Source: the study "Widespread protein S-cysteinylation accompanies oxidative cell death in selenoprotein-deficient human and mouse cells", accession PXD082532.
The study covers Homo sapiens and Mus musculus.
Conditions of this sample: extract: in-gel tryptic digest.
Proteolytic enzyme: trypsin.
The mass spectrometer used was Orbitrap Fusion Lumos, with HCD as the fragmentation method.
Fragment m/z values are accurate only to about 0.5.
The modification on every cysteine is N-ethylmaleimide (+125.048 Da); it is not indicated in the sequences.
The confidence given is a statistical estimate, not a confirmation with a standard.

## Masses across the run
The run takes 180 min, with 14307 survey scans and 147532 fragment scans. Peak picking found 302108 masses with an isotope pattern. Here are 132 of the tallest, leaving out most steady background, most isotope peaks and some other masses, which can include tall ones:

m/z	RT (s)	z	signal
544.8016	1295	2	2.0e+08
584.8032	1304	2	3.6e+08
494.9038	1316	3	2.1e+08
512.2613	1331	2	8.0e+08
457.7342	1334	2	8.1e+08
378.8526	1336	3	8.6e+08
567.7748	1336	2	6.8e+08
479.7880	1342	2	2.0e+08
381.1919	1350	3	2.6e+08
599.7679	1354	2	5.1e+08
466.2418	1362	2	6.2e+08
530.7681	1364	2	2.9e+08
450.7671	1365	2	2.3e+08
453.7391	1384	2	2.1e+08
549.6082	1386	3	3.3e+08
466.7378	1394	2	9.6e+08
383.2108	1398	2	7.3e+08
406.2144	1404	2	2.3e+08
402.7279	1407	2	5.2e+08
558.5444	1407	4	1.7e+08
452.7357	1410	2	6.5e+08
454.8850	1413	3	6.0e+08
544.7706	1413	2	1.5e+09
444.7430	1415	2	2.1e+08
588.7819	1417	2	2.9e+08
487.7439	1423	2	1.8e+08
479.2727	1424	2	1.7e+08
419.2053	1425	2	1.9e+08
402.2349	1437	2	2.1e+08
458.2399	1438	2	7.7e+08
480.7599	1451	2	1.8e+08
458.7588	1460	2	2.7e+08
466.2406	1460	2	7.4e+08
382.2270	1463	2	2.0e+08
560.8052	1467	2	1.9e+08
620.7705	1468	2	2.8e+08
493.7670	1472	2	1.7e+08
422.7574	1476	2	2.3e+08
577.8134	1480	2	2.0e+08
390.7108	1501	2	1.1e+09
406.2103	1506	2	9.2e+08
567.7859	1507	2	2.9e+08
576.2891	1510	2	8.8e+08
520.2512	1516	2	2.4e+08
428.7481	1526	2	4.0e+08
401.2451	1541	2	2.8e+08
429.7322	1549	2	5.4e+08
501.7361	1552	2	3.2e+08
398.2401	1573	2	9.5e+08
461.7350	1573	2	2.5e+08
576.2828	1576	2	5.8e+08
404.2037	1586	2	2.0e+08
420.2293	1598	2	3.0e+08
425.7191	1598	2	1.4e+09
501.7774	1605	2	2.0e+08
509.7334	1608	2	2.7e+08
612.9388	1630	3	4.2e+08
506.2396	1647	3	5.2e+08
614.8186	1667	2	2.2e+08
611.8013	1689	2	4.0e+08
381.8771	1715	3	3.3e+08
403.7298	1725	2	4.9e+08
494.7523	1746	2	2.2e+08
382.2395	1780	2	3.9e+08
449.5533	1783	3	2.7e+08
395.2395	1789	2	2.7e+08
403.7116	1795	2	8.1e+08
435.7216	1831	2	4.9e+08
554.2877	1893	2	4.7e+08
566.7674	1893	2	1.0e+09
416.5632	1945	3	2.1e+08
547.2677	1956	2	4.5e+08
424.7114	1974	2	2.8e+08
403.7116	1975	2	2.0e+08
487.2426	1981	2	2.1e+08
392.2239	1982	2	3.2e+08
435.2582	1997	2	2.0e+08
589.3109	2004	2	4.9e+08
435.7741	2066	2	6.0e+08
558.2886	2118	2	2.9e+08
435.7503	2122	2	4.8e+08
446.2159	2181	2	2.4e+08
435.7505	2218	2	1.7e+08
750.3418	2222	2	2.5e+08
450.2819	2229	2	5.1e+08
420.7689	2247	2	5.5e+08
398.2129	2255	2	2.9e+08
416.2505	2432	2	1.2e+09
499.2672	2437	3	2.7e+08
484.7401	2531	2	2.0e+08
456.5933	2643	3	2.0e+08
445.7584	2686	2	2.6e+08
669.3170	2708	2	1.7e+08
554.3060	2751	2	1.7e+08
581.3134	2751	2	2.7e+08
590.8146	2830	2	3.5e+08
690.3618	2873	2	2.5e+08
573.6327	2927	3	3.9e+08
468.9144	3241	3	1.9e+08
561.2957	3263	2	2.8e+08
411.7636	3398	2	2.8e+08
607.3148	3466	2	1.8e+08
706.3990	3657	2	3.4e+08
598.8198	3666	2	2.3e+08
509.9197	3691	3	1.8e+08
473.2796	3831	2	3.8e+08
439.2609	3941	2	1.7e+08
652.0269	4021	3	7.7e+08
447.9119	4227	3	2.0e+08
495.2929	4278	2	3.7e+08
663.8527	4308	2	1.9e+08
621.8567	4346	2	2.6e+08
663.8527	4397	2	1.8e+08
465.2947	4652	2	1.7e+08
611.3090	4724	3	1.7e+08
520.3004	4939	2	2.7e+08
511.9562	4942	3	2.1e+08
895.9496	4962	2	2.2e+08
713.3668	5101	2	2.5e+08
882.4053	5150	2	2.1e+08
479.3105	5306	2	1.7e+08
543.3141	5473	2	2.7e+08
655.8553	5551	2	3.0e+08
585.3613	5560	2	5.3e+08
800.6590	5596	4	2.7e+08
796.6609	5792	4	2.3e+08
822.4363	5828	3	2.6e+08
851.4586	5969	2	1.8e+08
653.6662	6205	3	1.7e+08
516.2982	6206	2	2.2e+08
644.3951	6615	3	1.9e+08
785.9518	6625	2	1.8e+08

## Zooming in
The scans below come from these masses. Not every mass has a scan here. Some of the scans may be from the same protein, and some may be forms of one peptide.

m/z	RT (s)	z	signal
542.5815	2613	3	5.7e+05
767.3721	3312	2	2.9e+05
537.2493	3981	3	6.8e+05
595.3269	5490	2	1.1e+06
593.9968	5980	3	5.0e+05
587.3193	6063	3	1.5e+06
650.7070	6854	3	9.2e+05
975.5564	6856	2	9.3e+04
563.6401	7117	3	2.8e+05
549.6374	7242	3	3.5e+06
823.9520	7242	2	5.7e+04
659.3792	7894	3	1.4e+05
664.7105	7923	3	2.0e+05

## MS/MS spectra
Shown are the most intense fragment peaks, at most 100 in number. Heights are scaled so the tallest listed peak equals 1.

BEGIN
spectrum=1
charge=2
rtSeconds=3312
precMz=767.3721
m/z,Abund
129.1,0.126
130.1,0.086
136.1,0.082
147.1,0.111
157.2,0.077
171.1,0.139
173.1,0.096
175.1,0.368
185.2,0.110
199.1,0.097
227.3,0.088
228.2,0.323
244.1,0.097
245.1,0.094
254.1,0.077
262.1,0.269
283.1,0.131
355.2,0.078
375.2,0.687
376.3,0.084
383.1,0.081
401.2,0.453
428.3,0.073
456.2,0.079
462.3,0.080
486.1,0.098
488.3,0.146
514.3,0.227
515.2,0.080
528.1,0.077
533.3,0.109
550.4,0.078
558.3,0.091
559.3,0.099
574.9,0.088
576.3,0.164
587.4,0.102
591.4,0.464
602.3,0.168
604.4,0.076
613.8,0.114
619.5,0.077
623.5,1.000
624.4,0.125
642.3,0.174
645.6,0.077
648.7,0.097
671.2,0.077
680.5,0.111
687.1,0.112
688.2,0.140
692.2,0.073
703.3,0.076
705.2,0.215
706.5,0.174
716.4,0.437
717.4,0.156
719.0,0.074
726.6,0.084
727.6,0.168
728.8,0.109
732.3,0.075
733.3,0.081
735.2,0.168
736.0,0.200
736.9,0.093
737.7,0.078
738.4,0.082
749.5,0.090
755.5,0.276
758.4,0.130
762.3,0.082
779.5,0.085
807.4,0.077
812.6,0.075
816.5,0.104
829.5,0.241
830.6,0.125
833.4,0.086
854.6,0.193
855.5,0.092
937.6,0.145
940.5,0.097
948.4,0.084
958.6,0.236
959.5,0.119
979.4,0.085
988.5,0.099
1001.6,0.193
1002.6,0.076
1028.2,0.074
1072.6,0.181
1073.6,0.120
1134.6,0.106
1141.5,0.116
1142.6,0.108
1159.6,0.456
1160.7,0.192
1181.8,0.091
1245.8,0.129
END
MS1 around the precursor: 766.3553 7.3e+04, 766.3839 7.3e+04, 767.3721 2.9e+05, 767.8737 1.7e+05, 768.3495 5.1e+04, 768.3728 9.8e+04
Fragment annotation: {"y1-H2O": 157.2, "b2": 171.1, "y1": 175.1, "b3": 228.2, "y2-H2O": 244.1, "y2": 262.1, "y3": 375.2, "y3 iso1": 376.3, "b5": 462.3, "y4": 488.3, "b6-H2O": 558.3, "b6-NH3": 559.3, "b6": 576.3, "y5": 602.3, "b7-NH3": 688.2, "b7": 705.2, "y6": 716.4, "y6 iso1": 717.4, "precursor-H2O++": 758.4, "y7-NH3": 812.6, "y7": 829.5, "y7 iso1": 830.6, "y8-H2O": 940.5, "y8": 958.6, "y8 iso1": 959.5, "y9": 1072.6, "y9 iso1": 1073.6, "b11-H2O": 1141.5, "y10": 1159.6, "y10 iso1": 1160.7}
Peptide: [+26.0157]-SGGM[+15.9949]SNELNNIISR
Estimated probability: 0.85

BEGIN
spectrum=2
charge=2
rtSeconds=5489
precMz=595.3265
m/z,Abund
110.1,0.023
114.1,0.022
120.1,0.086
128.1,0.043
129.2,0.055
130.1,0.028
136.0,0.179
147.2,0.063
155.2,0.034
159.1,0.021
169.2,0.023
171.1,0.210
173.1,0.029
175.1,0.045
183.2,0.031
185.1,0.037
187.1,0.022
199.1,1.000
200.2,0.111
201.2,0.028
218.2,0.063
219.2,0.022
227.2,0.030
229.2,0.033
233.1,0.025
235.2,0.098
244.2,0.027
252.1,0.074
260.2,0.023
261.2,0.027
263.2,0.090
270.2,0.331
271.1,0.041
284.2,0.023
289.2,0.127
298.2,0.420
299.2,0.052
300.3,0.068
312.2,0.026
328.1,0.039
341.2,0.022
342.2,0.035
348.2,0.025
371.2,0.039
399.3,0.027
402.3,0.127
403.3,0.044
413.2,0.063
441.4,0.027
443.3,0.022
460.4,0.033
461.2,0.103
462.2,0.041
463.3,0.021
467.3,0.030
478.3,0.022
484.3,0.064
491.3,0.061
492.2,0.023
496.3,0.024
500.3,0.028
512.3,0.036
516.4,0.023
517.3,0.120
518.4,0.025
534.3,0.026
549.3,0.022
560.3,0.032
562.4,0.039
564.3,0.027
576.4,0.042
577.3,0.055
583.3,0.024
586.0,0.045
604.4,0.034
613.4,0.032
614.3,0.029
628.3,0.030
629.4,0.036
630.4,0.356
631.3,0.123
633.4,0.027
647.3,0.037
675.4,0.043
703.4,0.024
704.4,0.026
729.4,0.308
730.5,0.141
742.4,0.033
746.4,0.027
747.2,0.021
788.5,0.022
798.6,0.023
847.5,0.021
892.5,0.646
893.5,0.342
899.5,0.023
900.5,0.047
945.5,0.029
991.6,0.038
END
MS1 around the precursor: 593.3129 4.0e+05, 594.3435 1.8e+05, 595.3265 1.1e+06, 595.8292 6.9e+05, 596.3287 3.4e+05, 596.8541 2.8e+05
Fragment annotation: {"a1": 114.1, "y1-H2O": 129.2, "imm Y": 136.0, "y1": 147.2, "a2": 171.1, "b2": 199.1, "y2": 218.2, "a3": 270.2, "y3": 289.2, "b3": 298.2, "y4": 402.3, "y4 iso1": 403.3, "b4-H2O": 443.3, "b4": 461.2, "b4 iso1": 462.2, "y5-NH3": 500.3, "y5": 517.3, "y5 iso1": 518.4, "b5": 560.3, "y6-NH3": 613.4, "y6": 630.4, "y6 iso1": 631.3, "y7": 729.4, "y7 iso1": 730.5, "y8": 892.5, "y8 iso1": 893.5, "y9": 991.6}
Peptide: [+26.0157]-DGVYVLDLAAK
Estimated probability: 0.85

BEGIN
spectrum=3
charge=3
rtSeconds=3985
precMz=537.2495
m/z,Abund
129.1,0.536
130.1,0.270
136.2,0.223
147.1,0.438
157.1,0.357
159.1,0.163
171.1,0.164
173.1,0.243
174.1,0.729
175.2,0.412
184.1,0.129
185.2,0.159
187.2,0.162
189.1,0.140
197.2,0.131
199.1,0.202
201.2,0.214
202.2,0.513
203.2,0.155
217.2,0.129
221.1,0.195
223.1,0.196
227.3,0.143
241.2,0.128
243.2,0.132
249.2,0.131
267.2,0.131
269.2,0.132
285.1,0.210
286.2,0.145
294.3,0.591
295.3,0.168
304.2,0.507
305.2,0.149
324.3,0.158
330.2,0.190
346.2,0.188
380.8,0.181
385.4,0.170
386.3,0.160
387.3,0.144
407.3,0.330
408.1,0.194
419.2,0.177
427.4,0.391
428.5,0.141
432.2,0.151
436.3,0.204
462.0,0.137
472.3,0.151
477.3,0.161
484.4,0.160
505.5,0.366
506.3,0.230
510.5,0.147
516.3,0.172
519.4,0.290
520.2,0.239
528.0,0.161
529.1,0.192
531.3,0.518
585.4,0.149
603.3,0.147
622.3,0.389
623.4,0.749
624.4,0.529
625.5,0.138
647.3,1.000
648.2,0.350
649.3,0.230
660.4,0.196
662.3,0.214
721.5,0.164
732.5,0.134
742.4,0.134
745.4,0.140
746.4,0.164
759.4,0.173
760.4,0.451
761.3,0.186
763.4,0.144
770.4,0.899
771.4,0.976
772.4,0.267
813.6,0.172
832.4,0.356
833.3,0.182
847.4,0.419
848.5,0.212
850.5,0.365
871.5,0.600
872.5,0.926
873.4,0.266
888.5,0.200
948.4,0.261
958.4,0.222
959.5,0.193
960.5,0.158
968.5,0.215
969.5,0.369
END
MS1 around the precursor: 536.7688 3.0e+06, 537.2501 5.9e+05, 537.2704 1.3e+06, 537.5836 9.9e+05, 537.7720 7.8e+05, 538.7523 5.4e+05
Fragment annotation: {"y1-H2O": 157.1, "y1": 175.2, "y2": 304.2, "y3": 419.2, "b5": 531.3, "y4": 647.3, "y4 iso1": 648.2, "b6": 662.3, "y5-H2O": 742.4, "b7-H2O": 745.4, "y5": 760.4, "y5 iso1": 761.3, "b7": 763.4, "y6": 847.4, "y6 iso1": 848.5, "b8": 850.5, "y7": 948.4}
Peptide: KPASFMTSICDER
Estimated probability: 0.99

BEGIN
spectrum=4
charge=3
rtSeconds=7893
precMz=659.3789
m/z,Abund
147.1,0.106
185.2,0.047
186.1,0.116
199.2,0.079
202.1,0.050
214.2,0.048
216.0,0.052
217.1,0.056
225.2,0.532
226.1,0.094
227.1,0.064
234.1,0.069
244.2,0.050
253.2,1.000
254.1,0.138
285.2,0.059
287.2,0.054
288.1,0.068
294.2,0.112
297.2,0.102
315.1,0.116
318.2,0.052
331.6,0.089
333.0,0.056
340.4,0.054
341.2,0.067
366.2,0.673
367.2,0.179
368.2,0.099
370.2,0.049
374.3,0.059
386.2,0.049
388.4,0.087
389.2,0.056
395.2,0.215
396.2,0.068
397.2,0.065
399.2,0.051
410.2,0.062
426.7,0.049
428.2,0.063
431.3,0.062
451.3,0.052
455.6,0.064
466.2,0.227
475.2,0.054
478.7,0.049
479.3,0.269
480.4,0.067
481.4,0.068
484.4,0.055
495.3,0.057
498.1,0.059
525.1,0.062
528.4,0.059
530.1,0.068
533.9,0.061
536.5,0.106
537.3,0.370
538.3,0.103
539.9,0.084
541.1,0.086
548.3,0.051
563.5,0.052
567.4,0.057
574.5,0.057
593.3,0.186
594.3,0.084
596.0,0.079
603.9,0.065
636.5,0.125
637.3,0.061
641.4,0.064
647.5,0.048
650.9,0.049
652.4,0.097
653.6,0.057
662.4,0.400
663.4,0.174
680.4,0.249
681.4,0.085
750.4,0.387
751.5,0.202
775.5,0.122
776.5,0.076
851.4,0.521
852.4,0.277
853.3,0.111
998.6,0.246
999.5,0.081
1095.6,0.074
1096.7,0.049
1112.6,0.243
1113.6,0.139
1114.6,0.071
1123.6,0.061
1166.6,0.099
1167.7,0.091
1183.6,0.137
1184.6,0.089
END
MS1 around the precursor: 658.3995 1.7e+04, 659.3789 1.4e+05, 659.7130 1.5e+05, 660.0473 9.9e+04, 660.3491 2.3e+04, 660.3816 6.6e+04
Fragment annotation: {"y1": 147.1, "a2": 225.2, "b2": 253.2, "y2": 294.2, "b6++": 297.2, "b3": 366.2, "b3 iso1": 367.2, "y3": 395.2, "y3 iso1": 396.2, "y4": 466.2, "b4": 479.3, "b4 iso1": 480.4, "b5": 536.5, "y5": 537.3, "y5 iso1": 538.3, "b6": 593.3, "b6 iso1": 594.3, "y6": 636.5, "y6 iso1": 637.3, "a7": 652.4, "b7": 680.4, "b7 iso1": 681.4, "y7": 750.4, "y7 iso1": 751.5, "b8-H2O": 775.5, "b8-H2O iso1": 776.5, "y8": 851.4, "y8 iso1": 852.4, "y9": 998.6, "y9 iso1": 999.5, "y10": 1112.6, "y10 iso1": 1113.6, "y11-NH3": 1166.6, "y11-NH3 iso1": 1167.7, "y11": 1183.6, "y11 iso1": 1184.6}
Peptide: [+26.0157]-ILIIGGSIANFTNVAATFK
Estimated probability: 0.85

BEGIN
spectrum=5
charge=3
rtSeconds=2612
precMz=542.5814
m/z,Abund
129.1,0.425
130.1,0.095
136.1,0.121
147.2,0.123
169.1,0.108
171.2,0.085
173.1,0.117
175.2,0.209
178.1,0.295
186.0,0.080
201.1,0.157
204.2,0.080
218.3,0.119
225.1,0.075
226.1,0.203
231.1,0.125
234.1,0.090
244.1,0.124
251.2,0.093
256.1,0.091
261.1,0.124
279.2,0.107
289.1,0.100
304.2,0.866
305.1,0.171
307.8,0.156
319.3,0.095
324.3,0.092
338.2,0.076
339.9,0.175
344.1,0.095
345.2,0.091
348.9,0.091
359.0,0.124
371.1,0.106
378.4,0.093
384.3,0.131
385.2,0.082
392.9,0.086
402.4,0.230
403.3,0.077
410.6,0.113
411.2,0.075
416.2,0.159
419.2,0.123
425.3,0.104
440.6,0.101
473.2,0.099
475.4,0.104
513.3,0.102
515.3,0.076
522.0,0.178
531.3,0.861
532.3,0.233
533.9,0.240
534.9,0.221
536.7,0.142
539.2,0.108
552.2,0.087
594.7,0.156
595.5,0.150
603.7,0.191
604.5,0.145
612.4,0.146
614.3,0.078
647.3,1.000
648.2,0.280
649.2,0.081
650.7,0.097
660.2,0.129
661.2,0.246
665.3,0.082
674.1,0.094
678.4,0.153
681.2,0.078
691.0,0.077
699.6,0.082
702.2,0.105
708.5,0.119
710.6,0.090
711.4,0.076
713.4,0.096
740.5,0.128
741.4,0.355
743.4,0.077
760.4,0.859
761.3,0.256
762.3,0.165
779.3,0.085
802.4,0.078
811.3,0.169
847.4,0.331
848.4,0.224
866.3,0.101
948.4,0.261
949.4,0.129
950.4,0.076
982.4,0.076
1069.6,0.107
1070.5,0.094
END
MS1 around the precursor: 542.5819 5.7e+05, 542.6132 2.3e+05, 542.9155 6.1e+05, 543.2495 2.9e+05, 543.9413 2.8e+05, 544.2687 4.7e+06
Against scan 3, this peptide measures about 16.00 Da heavier. Shared peaks include that scan's b5, y1, y2, y3, y4, y5, y6 and y7. Moved by the same mass: scan 3's b6 to 678.4, b7 to 779.3.
Fragment annotation: {"y1": 175.2, "y2": 304.2, "y4++": 324.3, "b6++": 339.9, "b4": 384.3, "y3": 419.2, "b5-H2O": 513.3, "b5": 531.3, "b5 iso1": 532.3, "b10++": 604.5, "y4": 647.3, "y4 iso1": 648.2, "y10++": 665.3, "b6": 678.4, "y5-NH3": 743.4, "y5": 760.4, "y5 iso1": 761.3, "b7": 779.3, "y6": 847.4, "y6 iso1": 848.4, "y7": 948.4, "y7 iso1": 949.4}
Peptide: KPASFM[+15.9949]TSICDER
Estimated probability: 0.99

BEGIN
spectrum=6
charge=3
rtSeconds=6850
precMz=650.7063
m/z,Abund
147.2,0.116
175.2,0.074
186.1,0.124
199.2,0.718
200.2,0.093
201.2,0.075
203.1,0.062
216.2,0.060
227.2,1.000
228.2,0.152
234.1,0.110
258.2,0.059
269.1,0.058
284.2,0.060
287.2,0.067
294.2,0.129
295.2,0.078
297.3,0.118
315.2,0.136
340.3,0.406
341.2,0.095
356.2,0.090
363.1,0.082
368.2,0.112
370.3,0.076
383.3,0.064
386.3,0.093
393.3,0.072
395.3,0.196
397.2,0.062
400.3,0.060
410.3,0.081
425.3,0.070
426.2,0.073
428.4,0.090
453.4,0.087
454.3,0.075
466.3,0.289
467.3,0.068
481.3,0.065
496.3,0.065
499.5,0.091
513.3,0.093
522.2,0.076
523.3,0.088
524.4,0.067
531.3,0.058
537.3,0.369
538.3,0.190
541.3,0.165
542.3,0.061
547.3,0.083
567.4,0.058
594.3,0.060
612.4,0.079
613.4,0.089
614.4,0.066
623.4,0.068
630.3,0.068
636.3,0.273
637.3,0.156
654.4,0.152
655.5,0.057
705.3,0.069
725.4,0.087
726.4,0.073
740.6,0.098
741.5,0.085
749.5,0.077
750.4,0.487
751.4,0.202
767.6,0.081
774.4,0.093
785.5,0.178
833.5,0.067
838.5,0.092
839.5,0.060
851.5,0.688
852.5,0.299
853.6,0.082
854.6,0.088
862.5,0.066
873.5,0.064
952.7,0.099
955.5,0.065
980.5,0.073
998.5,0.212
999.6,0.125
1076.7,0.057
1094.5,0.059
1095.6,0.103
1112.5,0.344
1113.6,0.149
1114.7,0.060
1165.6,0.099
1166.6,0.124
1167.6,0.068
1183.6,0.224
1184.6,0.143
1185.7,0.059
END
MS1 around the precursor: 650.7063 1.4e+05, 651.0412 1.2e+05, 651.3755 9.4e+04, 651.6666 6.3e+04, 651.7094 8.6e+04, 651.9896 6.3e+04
Against scan 4, this peptide measures about 26.02 Da lighter. The peaks in common include that scan's y4, y5, y6, y7, y8, y9, y10 and y11. Moved by the same mass: scan 4's b2 to 227.2, b3 to 340.3, b4 to 453.4, b6 to 567.4, b7 to 654.4.
Fragment annotation: {"y1": 147.2, "a2": 199.2, "b2": 227.2, "y5++": 269.1, "y2": 294.2, "b3": 340.3, "y3": 395.3, "y8++": 426.2, "b4": 453.4, "y4": 466.3, "y4 iso1": 467.3, "y5": 537.3, "b11-H2O++": 541.3, "b6": 567.4, "y6": 636.3, "b7": 654.4, "b7 iso1": 655.5, "y7": 750.4, "y7 iso1": 751.4, "b8": 767.6, "y8-H2O": 833.5, "b9": 838.5, "b9 iso1": 839.5, "y8": 851.5, "y8 iso1": 852.5, "y17++": 862.5, "b10": 952.7, "y9-H2O": 980.5, "y9": 998.5, "y9 iso1": 999.6, "y10-NH3": 1095.6, "y10": 1112.5, "y10 iso1": 1113.6, "y11-H2O": 1165.6, "y11-NH3": 1166.6, "y11-NH3 iso1": 1167.6, "y11": 1183.6, "y11 iso1": 1184.6}
Peptide: ILIIGGSIANFTNVAATFK
Estimated probability: 0.99

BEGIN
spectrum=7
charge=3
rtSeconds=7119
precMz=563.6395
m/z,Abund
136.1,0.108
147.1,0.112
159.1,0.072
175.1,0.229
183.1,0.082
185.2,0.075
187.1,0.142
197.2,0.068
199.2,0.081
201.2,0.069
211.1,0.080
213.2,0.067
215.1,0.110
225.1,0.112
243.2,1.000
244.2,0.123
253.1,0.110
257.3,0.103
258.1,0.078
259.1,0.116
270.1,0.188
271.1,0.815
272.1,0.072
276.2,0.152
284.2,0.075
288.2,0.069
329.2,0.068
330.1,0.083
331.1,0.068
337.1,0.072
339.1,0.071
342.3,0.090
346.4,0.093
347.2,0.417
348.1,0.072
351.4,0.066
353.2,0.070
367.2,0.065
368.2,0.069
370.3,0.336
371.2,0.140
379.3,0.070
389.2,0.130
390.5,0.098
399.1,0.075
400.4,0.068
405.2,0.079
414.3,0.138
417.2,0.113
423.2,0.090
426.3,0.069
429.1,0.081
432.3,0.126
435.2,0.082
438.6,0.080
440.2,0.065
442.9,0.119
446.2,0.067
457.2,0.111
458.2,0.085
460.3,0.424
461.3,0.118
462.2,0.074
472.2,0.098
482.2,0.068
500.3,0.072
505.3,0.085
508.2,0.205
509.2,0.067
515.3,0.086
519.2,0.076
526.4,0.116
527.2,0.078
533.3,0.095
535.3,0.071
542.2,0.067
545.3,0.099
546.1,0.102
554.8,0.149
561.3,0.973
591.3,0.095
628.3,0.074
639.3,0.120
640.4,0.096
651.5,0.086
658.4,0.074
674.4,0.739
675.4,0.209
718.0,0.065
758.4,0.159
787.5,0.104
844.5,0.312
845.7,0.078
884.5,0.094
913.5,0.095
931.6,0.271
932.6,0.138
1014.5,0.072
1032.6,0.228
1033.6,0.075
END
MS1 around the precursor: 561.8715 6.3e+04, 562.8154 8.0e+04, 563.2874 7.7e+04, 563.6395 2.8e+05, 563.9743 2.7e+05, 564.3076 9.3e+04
Fragment annotation: {"y1": 175.1, "a2": 243.2, "b2-H2O": 253.1, "b2": 271.1, "y3-NH3": 330.1, "a3": 342.3, "y3": 347.2, "b3": 370.3, "b8++ or y8++": 423.2, "b9-H2O++": 442.9, "b4": 457.2, "y4": 460.3, "y4 iso1": 461.3, "y5": 561.3, "b6-H2O": 639.3, "y6": 674.4, "y6 iso1": 675.4, "b7": 758.4, "y7": 787.5, "y8": 844.5, "y8 iso1": 845.7, "b9-H2O": 884.5, "y9": 931.6, "y9 iso1": 932.6, "y10-H2O": 1014.5, "y10": 1032.6, "y10 iso1": 1033.6}
Peptide: [+42.0106]-DLVSSLTSGLLTIGDR
Estimated probability: 0.65

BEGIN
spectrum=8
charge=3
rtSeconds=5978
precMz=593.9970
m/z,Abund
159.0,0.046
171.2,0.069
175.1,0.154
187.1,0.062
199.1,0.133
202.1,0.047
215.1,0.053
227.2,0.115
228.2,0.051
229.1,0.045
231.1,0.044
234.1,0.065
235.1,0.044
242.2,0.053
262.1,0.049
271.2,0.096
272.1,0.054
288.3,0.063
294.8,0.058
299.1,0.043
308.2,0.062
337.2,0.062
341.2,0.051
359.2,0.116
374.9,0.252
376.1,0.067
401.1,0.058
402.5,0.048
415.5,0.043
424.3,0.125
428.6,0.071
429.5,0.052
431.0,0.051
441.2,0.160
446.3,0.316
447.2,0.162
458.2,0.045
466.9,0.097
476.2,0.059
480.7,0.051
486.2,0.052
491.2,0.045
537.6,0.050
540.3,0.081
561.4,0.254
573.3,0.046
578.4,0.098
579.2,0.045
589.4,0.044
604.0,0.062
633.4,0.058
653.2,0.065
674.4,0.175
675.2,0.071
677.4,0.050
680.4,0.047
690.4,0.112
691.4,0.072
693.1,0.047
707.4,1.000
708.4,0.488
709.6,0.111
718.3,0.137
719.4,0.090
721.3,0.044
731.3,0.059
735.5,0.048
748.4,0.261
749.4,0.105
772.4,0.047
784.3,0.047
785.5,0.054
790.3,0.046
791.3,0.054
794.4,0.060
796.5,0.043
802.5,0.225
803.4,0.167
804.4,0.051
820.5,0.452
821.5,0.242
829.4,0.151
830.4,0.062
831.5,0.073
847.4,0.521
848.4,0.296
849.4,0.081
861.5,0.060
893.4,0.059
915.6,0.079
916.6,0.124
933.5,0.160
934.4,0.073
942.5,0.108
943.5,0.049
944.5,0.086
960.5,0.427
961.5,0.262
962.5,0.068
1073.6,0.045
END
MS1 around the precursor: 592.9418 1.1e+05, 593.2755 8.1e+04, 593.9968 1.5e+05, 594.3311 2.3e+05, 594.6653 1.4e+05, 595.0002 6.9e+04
Fragment annotation: {"b1": 171.2, "y1": 175.1, "y2-NH3": 271.2, "b2": 308.2, "b6++": 374.9, "b7++": 424.3, "y4": 446.3, "b8++": 480.7, "b5": 633.4, "y6-NH3": 690.4, "y6": 707.4, "y6 iso1": 708.4, "b6-NH3": 731.3, "b6": 748.4, "b6 iso1": 749.4, "y7": 820.5, "y7 iso1": 821.5, "b7-H2O": 829.4, "b7": 847.4, "b7 iso1": 848.4, "y8": 933.5, "y8 iso1": 934.4, "b8-H2O": 942.5, "b8": 960.5, "b8 iso1": 961.5, "b9": 1073.6}
Peptide: [+42.0106]-KHPEVDVLINFASLR
Estimated probability: 0.80
Not ruled out: K[+42.0106]HPEVDVLINFASLR (0.05)
Same sequence; the site is what is uncertain.

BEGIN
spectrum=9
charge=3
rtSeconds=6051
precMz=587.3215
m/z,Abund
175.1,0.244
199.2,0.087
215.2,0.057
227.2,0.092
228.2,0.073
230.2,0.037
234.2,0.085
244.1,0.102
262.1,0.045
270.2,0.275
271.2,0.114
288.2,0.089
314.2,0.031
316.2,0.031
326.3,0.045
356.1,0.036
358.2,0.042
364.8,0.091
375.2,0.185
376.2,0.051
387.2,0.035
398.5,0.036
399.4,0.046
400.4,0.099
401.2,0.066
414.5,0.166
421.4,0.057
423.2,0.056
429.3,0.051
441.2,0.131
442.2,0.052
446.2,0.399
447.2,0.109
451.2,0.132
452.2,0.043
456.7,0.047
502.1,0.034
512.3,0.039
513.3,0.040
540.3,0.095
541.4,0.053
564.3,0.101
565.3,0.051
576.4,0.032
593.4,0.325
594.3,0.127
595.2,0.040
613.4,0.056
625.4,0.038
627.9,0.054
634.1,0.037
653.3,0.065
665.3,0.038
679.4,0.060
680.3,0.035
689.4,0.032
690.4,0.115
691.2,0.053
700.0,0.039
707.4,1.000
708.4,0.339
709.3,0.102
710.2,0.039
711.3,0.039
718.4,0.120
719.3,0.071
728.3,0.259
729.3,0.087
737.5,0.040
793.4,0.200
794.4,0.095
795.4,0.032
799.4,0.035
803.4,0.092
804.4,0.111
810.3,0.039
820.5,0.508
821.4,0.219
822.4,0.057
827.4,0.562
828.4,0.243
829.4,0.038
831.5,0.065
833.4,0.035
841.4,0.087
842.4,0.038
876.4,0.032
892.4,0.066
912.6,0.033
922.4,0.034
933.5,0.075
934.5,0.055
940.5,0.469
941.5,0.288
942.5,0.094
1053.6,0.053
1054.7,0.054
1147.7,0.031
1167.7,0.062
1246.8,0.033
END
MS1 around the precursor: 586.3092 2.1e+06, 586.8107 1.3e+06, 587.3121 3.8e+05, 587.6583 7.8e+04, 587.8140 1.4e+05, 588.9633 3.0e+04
Fragment annotation: {"y1": 175.1, "y2-H2O": 270.2, "y2": 288.2, "y3-NH3": 358.2, "b6++": 364.8, "y3": 375.2, "y3 iso1": 376.2, "b7++": 414.5, "y4": 446.2, "y4 iso1": 447.2, "y5": 593.4, "y5 iso1": 594.3, "b5": 613.4, "y6-H2O": 689.4, "y6-NH3 or y12-H2O++": 690.4, "y6": 707.4, "y6 iso1": 708.4, "b6": 728.3, "b6 iso1": 729.3, "b14++": 793.4, "y7-NH3": 803.4, "y7": 820.5, "y7 iso1": 821.4, "b7": 827.4, "b7 iso1": 828.4, "y8": 933.5, "y8 iso1": 934.5, "b8": 940.5, "b8 iso1": 941.5, "b9": 1053.6, "y10": 1147.7, "b10": 1167.7, "y11": 1246.8}
Peptide: KHPEVDVLINFASLR with a sodium ion in place of a proton (+21.982 Da); the site is not settled
Estimated probability: 0.90

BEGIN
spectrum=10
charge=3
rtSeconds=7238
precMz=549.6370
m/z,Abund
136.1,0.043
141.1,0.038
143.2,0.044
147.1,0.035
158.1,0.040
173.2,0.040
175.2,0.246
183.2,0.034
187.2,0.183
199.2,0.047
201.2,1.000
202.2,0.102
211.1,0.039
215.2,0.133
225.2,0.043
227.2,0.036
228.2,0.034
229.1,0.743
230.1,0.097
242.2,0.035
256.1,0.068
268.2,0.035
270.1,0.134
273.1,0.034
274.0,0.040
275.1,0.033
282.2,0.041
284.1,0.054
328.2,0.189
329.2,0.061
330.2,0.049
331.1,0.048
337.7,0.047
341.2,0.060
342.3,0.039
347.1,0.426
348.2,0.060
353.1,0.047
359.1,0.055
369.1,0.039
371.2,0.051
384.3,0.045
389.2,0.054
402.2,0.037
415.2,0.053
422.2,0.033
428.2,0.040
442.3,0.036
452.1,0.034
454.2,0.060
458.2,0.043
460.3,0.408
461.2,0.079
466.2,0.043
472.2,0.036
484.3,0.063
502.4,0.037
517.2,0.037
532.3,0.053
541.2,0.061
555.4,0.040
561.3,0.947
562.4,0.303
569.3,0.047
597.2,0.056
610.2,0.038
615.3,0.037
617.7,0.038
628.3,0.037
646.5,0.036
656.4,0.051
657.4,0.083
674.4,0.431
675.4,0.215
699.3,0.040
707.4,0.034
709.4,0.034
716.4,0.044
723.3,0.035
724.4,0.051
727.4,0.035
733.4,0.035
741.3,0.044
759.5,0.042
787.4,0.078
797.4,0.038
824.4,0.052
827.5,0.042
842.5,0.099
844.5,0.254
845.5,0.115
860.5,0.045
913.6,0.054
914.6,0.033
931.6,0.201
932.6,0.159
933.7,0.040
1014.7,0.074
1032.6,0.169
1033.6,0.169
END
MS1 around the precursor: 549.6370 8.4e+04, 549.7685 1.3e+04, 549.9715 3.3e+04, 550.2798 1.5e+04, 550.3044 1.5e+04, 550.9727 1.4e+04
Fragment annotation: {"y1-NH3": 158.1, "y1": 175.2, "a2": 201.2, "b2-H2O": 211.1, "b2": 229.1, "b3": 328.2, "y3": 347.1, "b4": 415.2, "y4-H2O": 442.3, "y4": 460.3, "y4 iso1": 461.2, "y9++": 466.2, "b5-H2O": 484.3, "b5": 502.4, "y5": 561.3, "y5 iso1": 562.4, "b6": 615.3, "y6-H2O": 656.4, "y6-NH3": 657.4, "y6": 674.4, "y6 iso1": 675.4, "b7": 716.4, "b9-H2O": 842.5, "y8": 844.5, "y8 iso1": 845.5, "b9": 860.5, "y9": 931.6, "y10": 1032.6}
Peptide: DLVSSLTSGLLTIGDR
Estimated probability: 0.99

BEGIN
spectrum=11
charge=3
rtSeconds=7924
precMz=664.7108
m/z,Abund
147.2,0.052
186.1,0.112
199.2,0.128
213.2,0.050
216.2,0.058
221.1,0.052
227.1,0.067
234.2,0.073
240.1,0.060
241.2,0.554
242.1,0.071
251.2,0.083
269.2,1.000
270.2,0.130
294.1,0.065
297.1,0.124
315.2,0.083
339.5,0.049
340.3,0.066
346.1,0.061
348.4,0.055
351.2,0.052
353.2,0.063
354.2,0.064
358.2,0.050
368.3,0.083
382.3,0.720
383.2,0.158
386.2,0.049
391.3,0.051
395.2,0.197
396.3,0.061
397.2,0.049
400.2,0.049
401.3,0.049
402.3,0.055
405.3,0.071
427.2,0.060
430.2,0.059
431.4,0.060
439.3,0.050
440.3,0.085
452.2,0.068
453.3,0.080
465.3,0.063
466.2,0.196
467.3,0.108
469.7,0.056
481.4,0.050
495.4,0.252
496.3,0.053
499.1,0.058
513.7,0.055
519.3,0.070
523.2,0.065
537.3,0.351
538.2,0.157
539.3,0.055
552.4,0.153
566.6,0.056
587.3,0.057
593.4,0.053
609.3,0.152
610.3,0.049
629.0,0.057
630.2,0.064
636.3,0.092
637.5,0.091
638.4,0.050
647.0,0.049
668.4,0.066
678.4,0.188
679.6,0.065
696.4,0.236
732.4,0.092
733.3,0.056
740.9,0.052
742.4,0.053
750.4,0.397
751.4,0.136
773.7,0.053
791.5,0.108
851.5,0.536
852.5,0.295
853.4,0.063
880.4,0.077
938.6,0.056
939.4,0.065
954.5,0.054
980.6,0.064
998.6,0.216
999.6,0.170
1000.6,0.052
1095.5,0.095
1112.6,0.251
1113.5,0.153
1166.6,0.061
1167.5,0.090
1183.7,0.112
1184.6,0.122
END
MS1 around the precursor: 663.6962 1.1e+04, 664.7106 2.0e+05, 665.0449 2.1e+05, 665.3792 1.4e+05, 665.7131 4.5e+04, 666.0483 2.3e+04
Against scan 6, the neutral mass is about 42.01 Da heavier. Recurring here: scan 6's y4, y5, y6, y7, y8, y9, y10 and y11. Shifted by that mass: that scan's b2 to 269.2, b3 to 382.3, b4 to 495.4, b6 to 609.3, b7 to 696.4.
Fragment annotation: {"y1": 147.2, "a2": 241.2, "b2-H2O": 251.2, "b2": 269.2, "y2": 294.1, "b3": 382.3, "b3 iso1": 383.2, "y3": 395.2, "y3 iso1": 396.3, "y4": 466.2, "b4": 495.4, "b4 iso1": 496.3, "y5-H2O": 519.3, "y5": 537.3, "y5 iso1": 538.2, "b5": 552.4, "b6": 609.3, "b6 iso1": 610.3, "y6": 636.3, "b7": 696.4, "y7-H2O": 732.4, "y7-H2O iso1": 733.3, "y7": 750.4, "y7 iso1": 751.4, "b8-H2O": 791.5, "y8": 851.5, "y8 iso1": 852.5, "y9": 998.6, "y9 iso1": 999.6, "y10": 1112.6, "y10 iso1": 1113.5, "y11": 1183.7}
Peptide: [+42.0106]-ILIIGGSIANFTNVAATFK
Estimated probability: 0.85

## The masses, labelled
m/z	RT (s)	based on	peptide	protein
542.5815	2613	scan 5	KPASFM[+15.9949]TSICDER	ACLY
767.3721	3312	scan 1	[+26.0157]-SGGM[+15.9949]SNELNNIISR	ACLY
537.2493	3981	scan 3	KPASFMTSICDER	ACLY
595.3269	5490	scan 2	[+26.0157]-DGVYVLDLAAK	ACLY
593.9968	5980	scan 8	[+42.0106]-KHPEVDVLINFASLR (site uncertain)	ACLY
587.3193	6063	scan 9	KHPEVDVLINFASLR plus a sodium ion in place of a proton (+21.982 Da), site not determined	ACLY
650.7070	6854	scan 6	ILIIGGSIANFTNVAATFK	ACLY
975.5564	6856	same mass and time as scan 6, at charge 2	ILIIGGSIANFTNVAATFK	ACLY
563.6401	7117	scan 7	[+42.0106]-DLVSSLTSGLLTIGDR (uncertain)	ACLY, if the peptide is right
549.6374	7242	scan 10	DLVSSLTSGLLTIGDR	ACLY
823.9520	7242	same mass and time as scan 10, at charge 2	DLVSSLTSGLLTIGDR	ACLY
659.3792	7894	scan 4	[+26.0157]-ILIIGGSIANFTNVAATFK	ACLY
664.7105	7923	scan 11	[+42.0106]-ILIIGGSIANFTNVAATFK	ACLY

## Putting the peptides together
- Scans 1, 2, 3, 4, 5, 6, 8, 9, 10 and 11: 6 peptides of ATP-citrate synthase (ACLY, P53396, Homo sapiens). These scans cover residues 210-220, 337-355, 562-576, 663-676, 836-848 and 919-934 of its 1101 residues. Scan 7 may belong here too.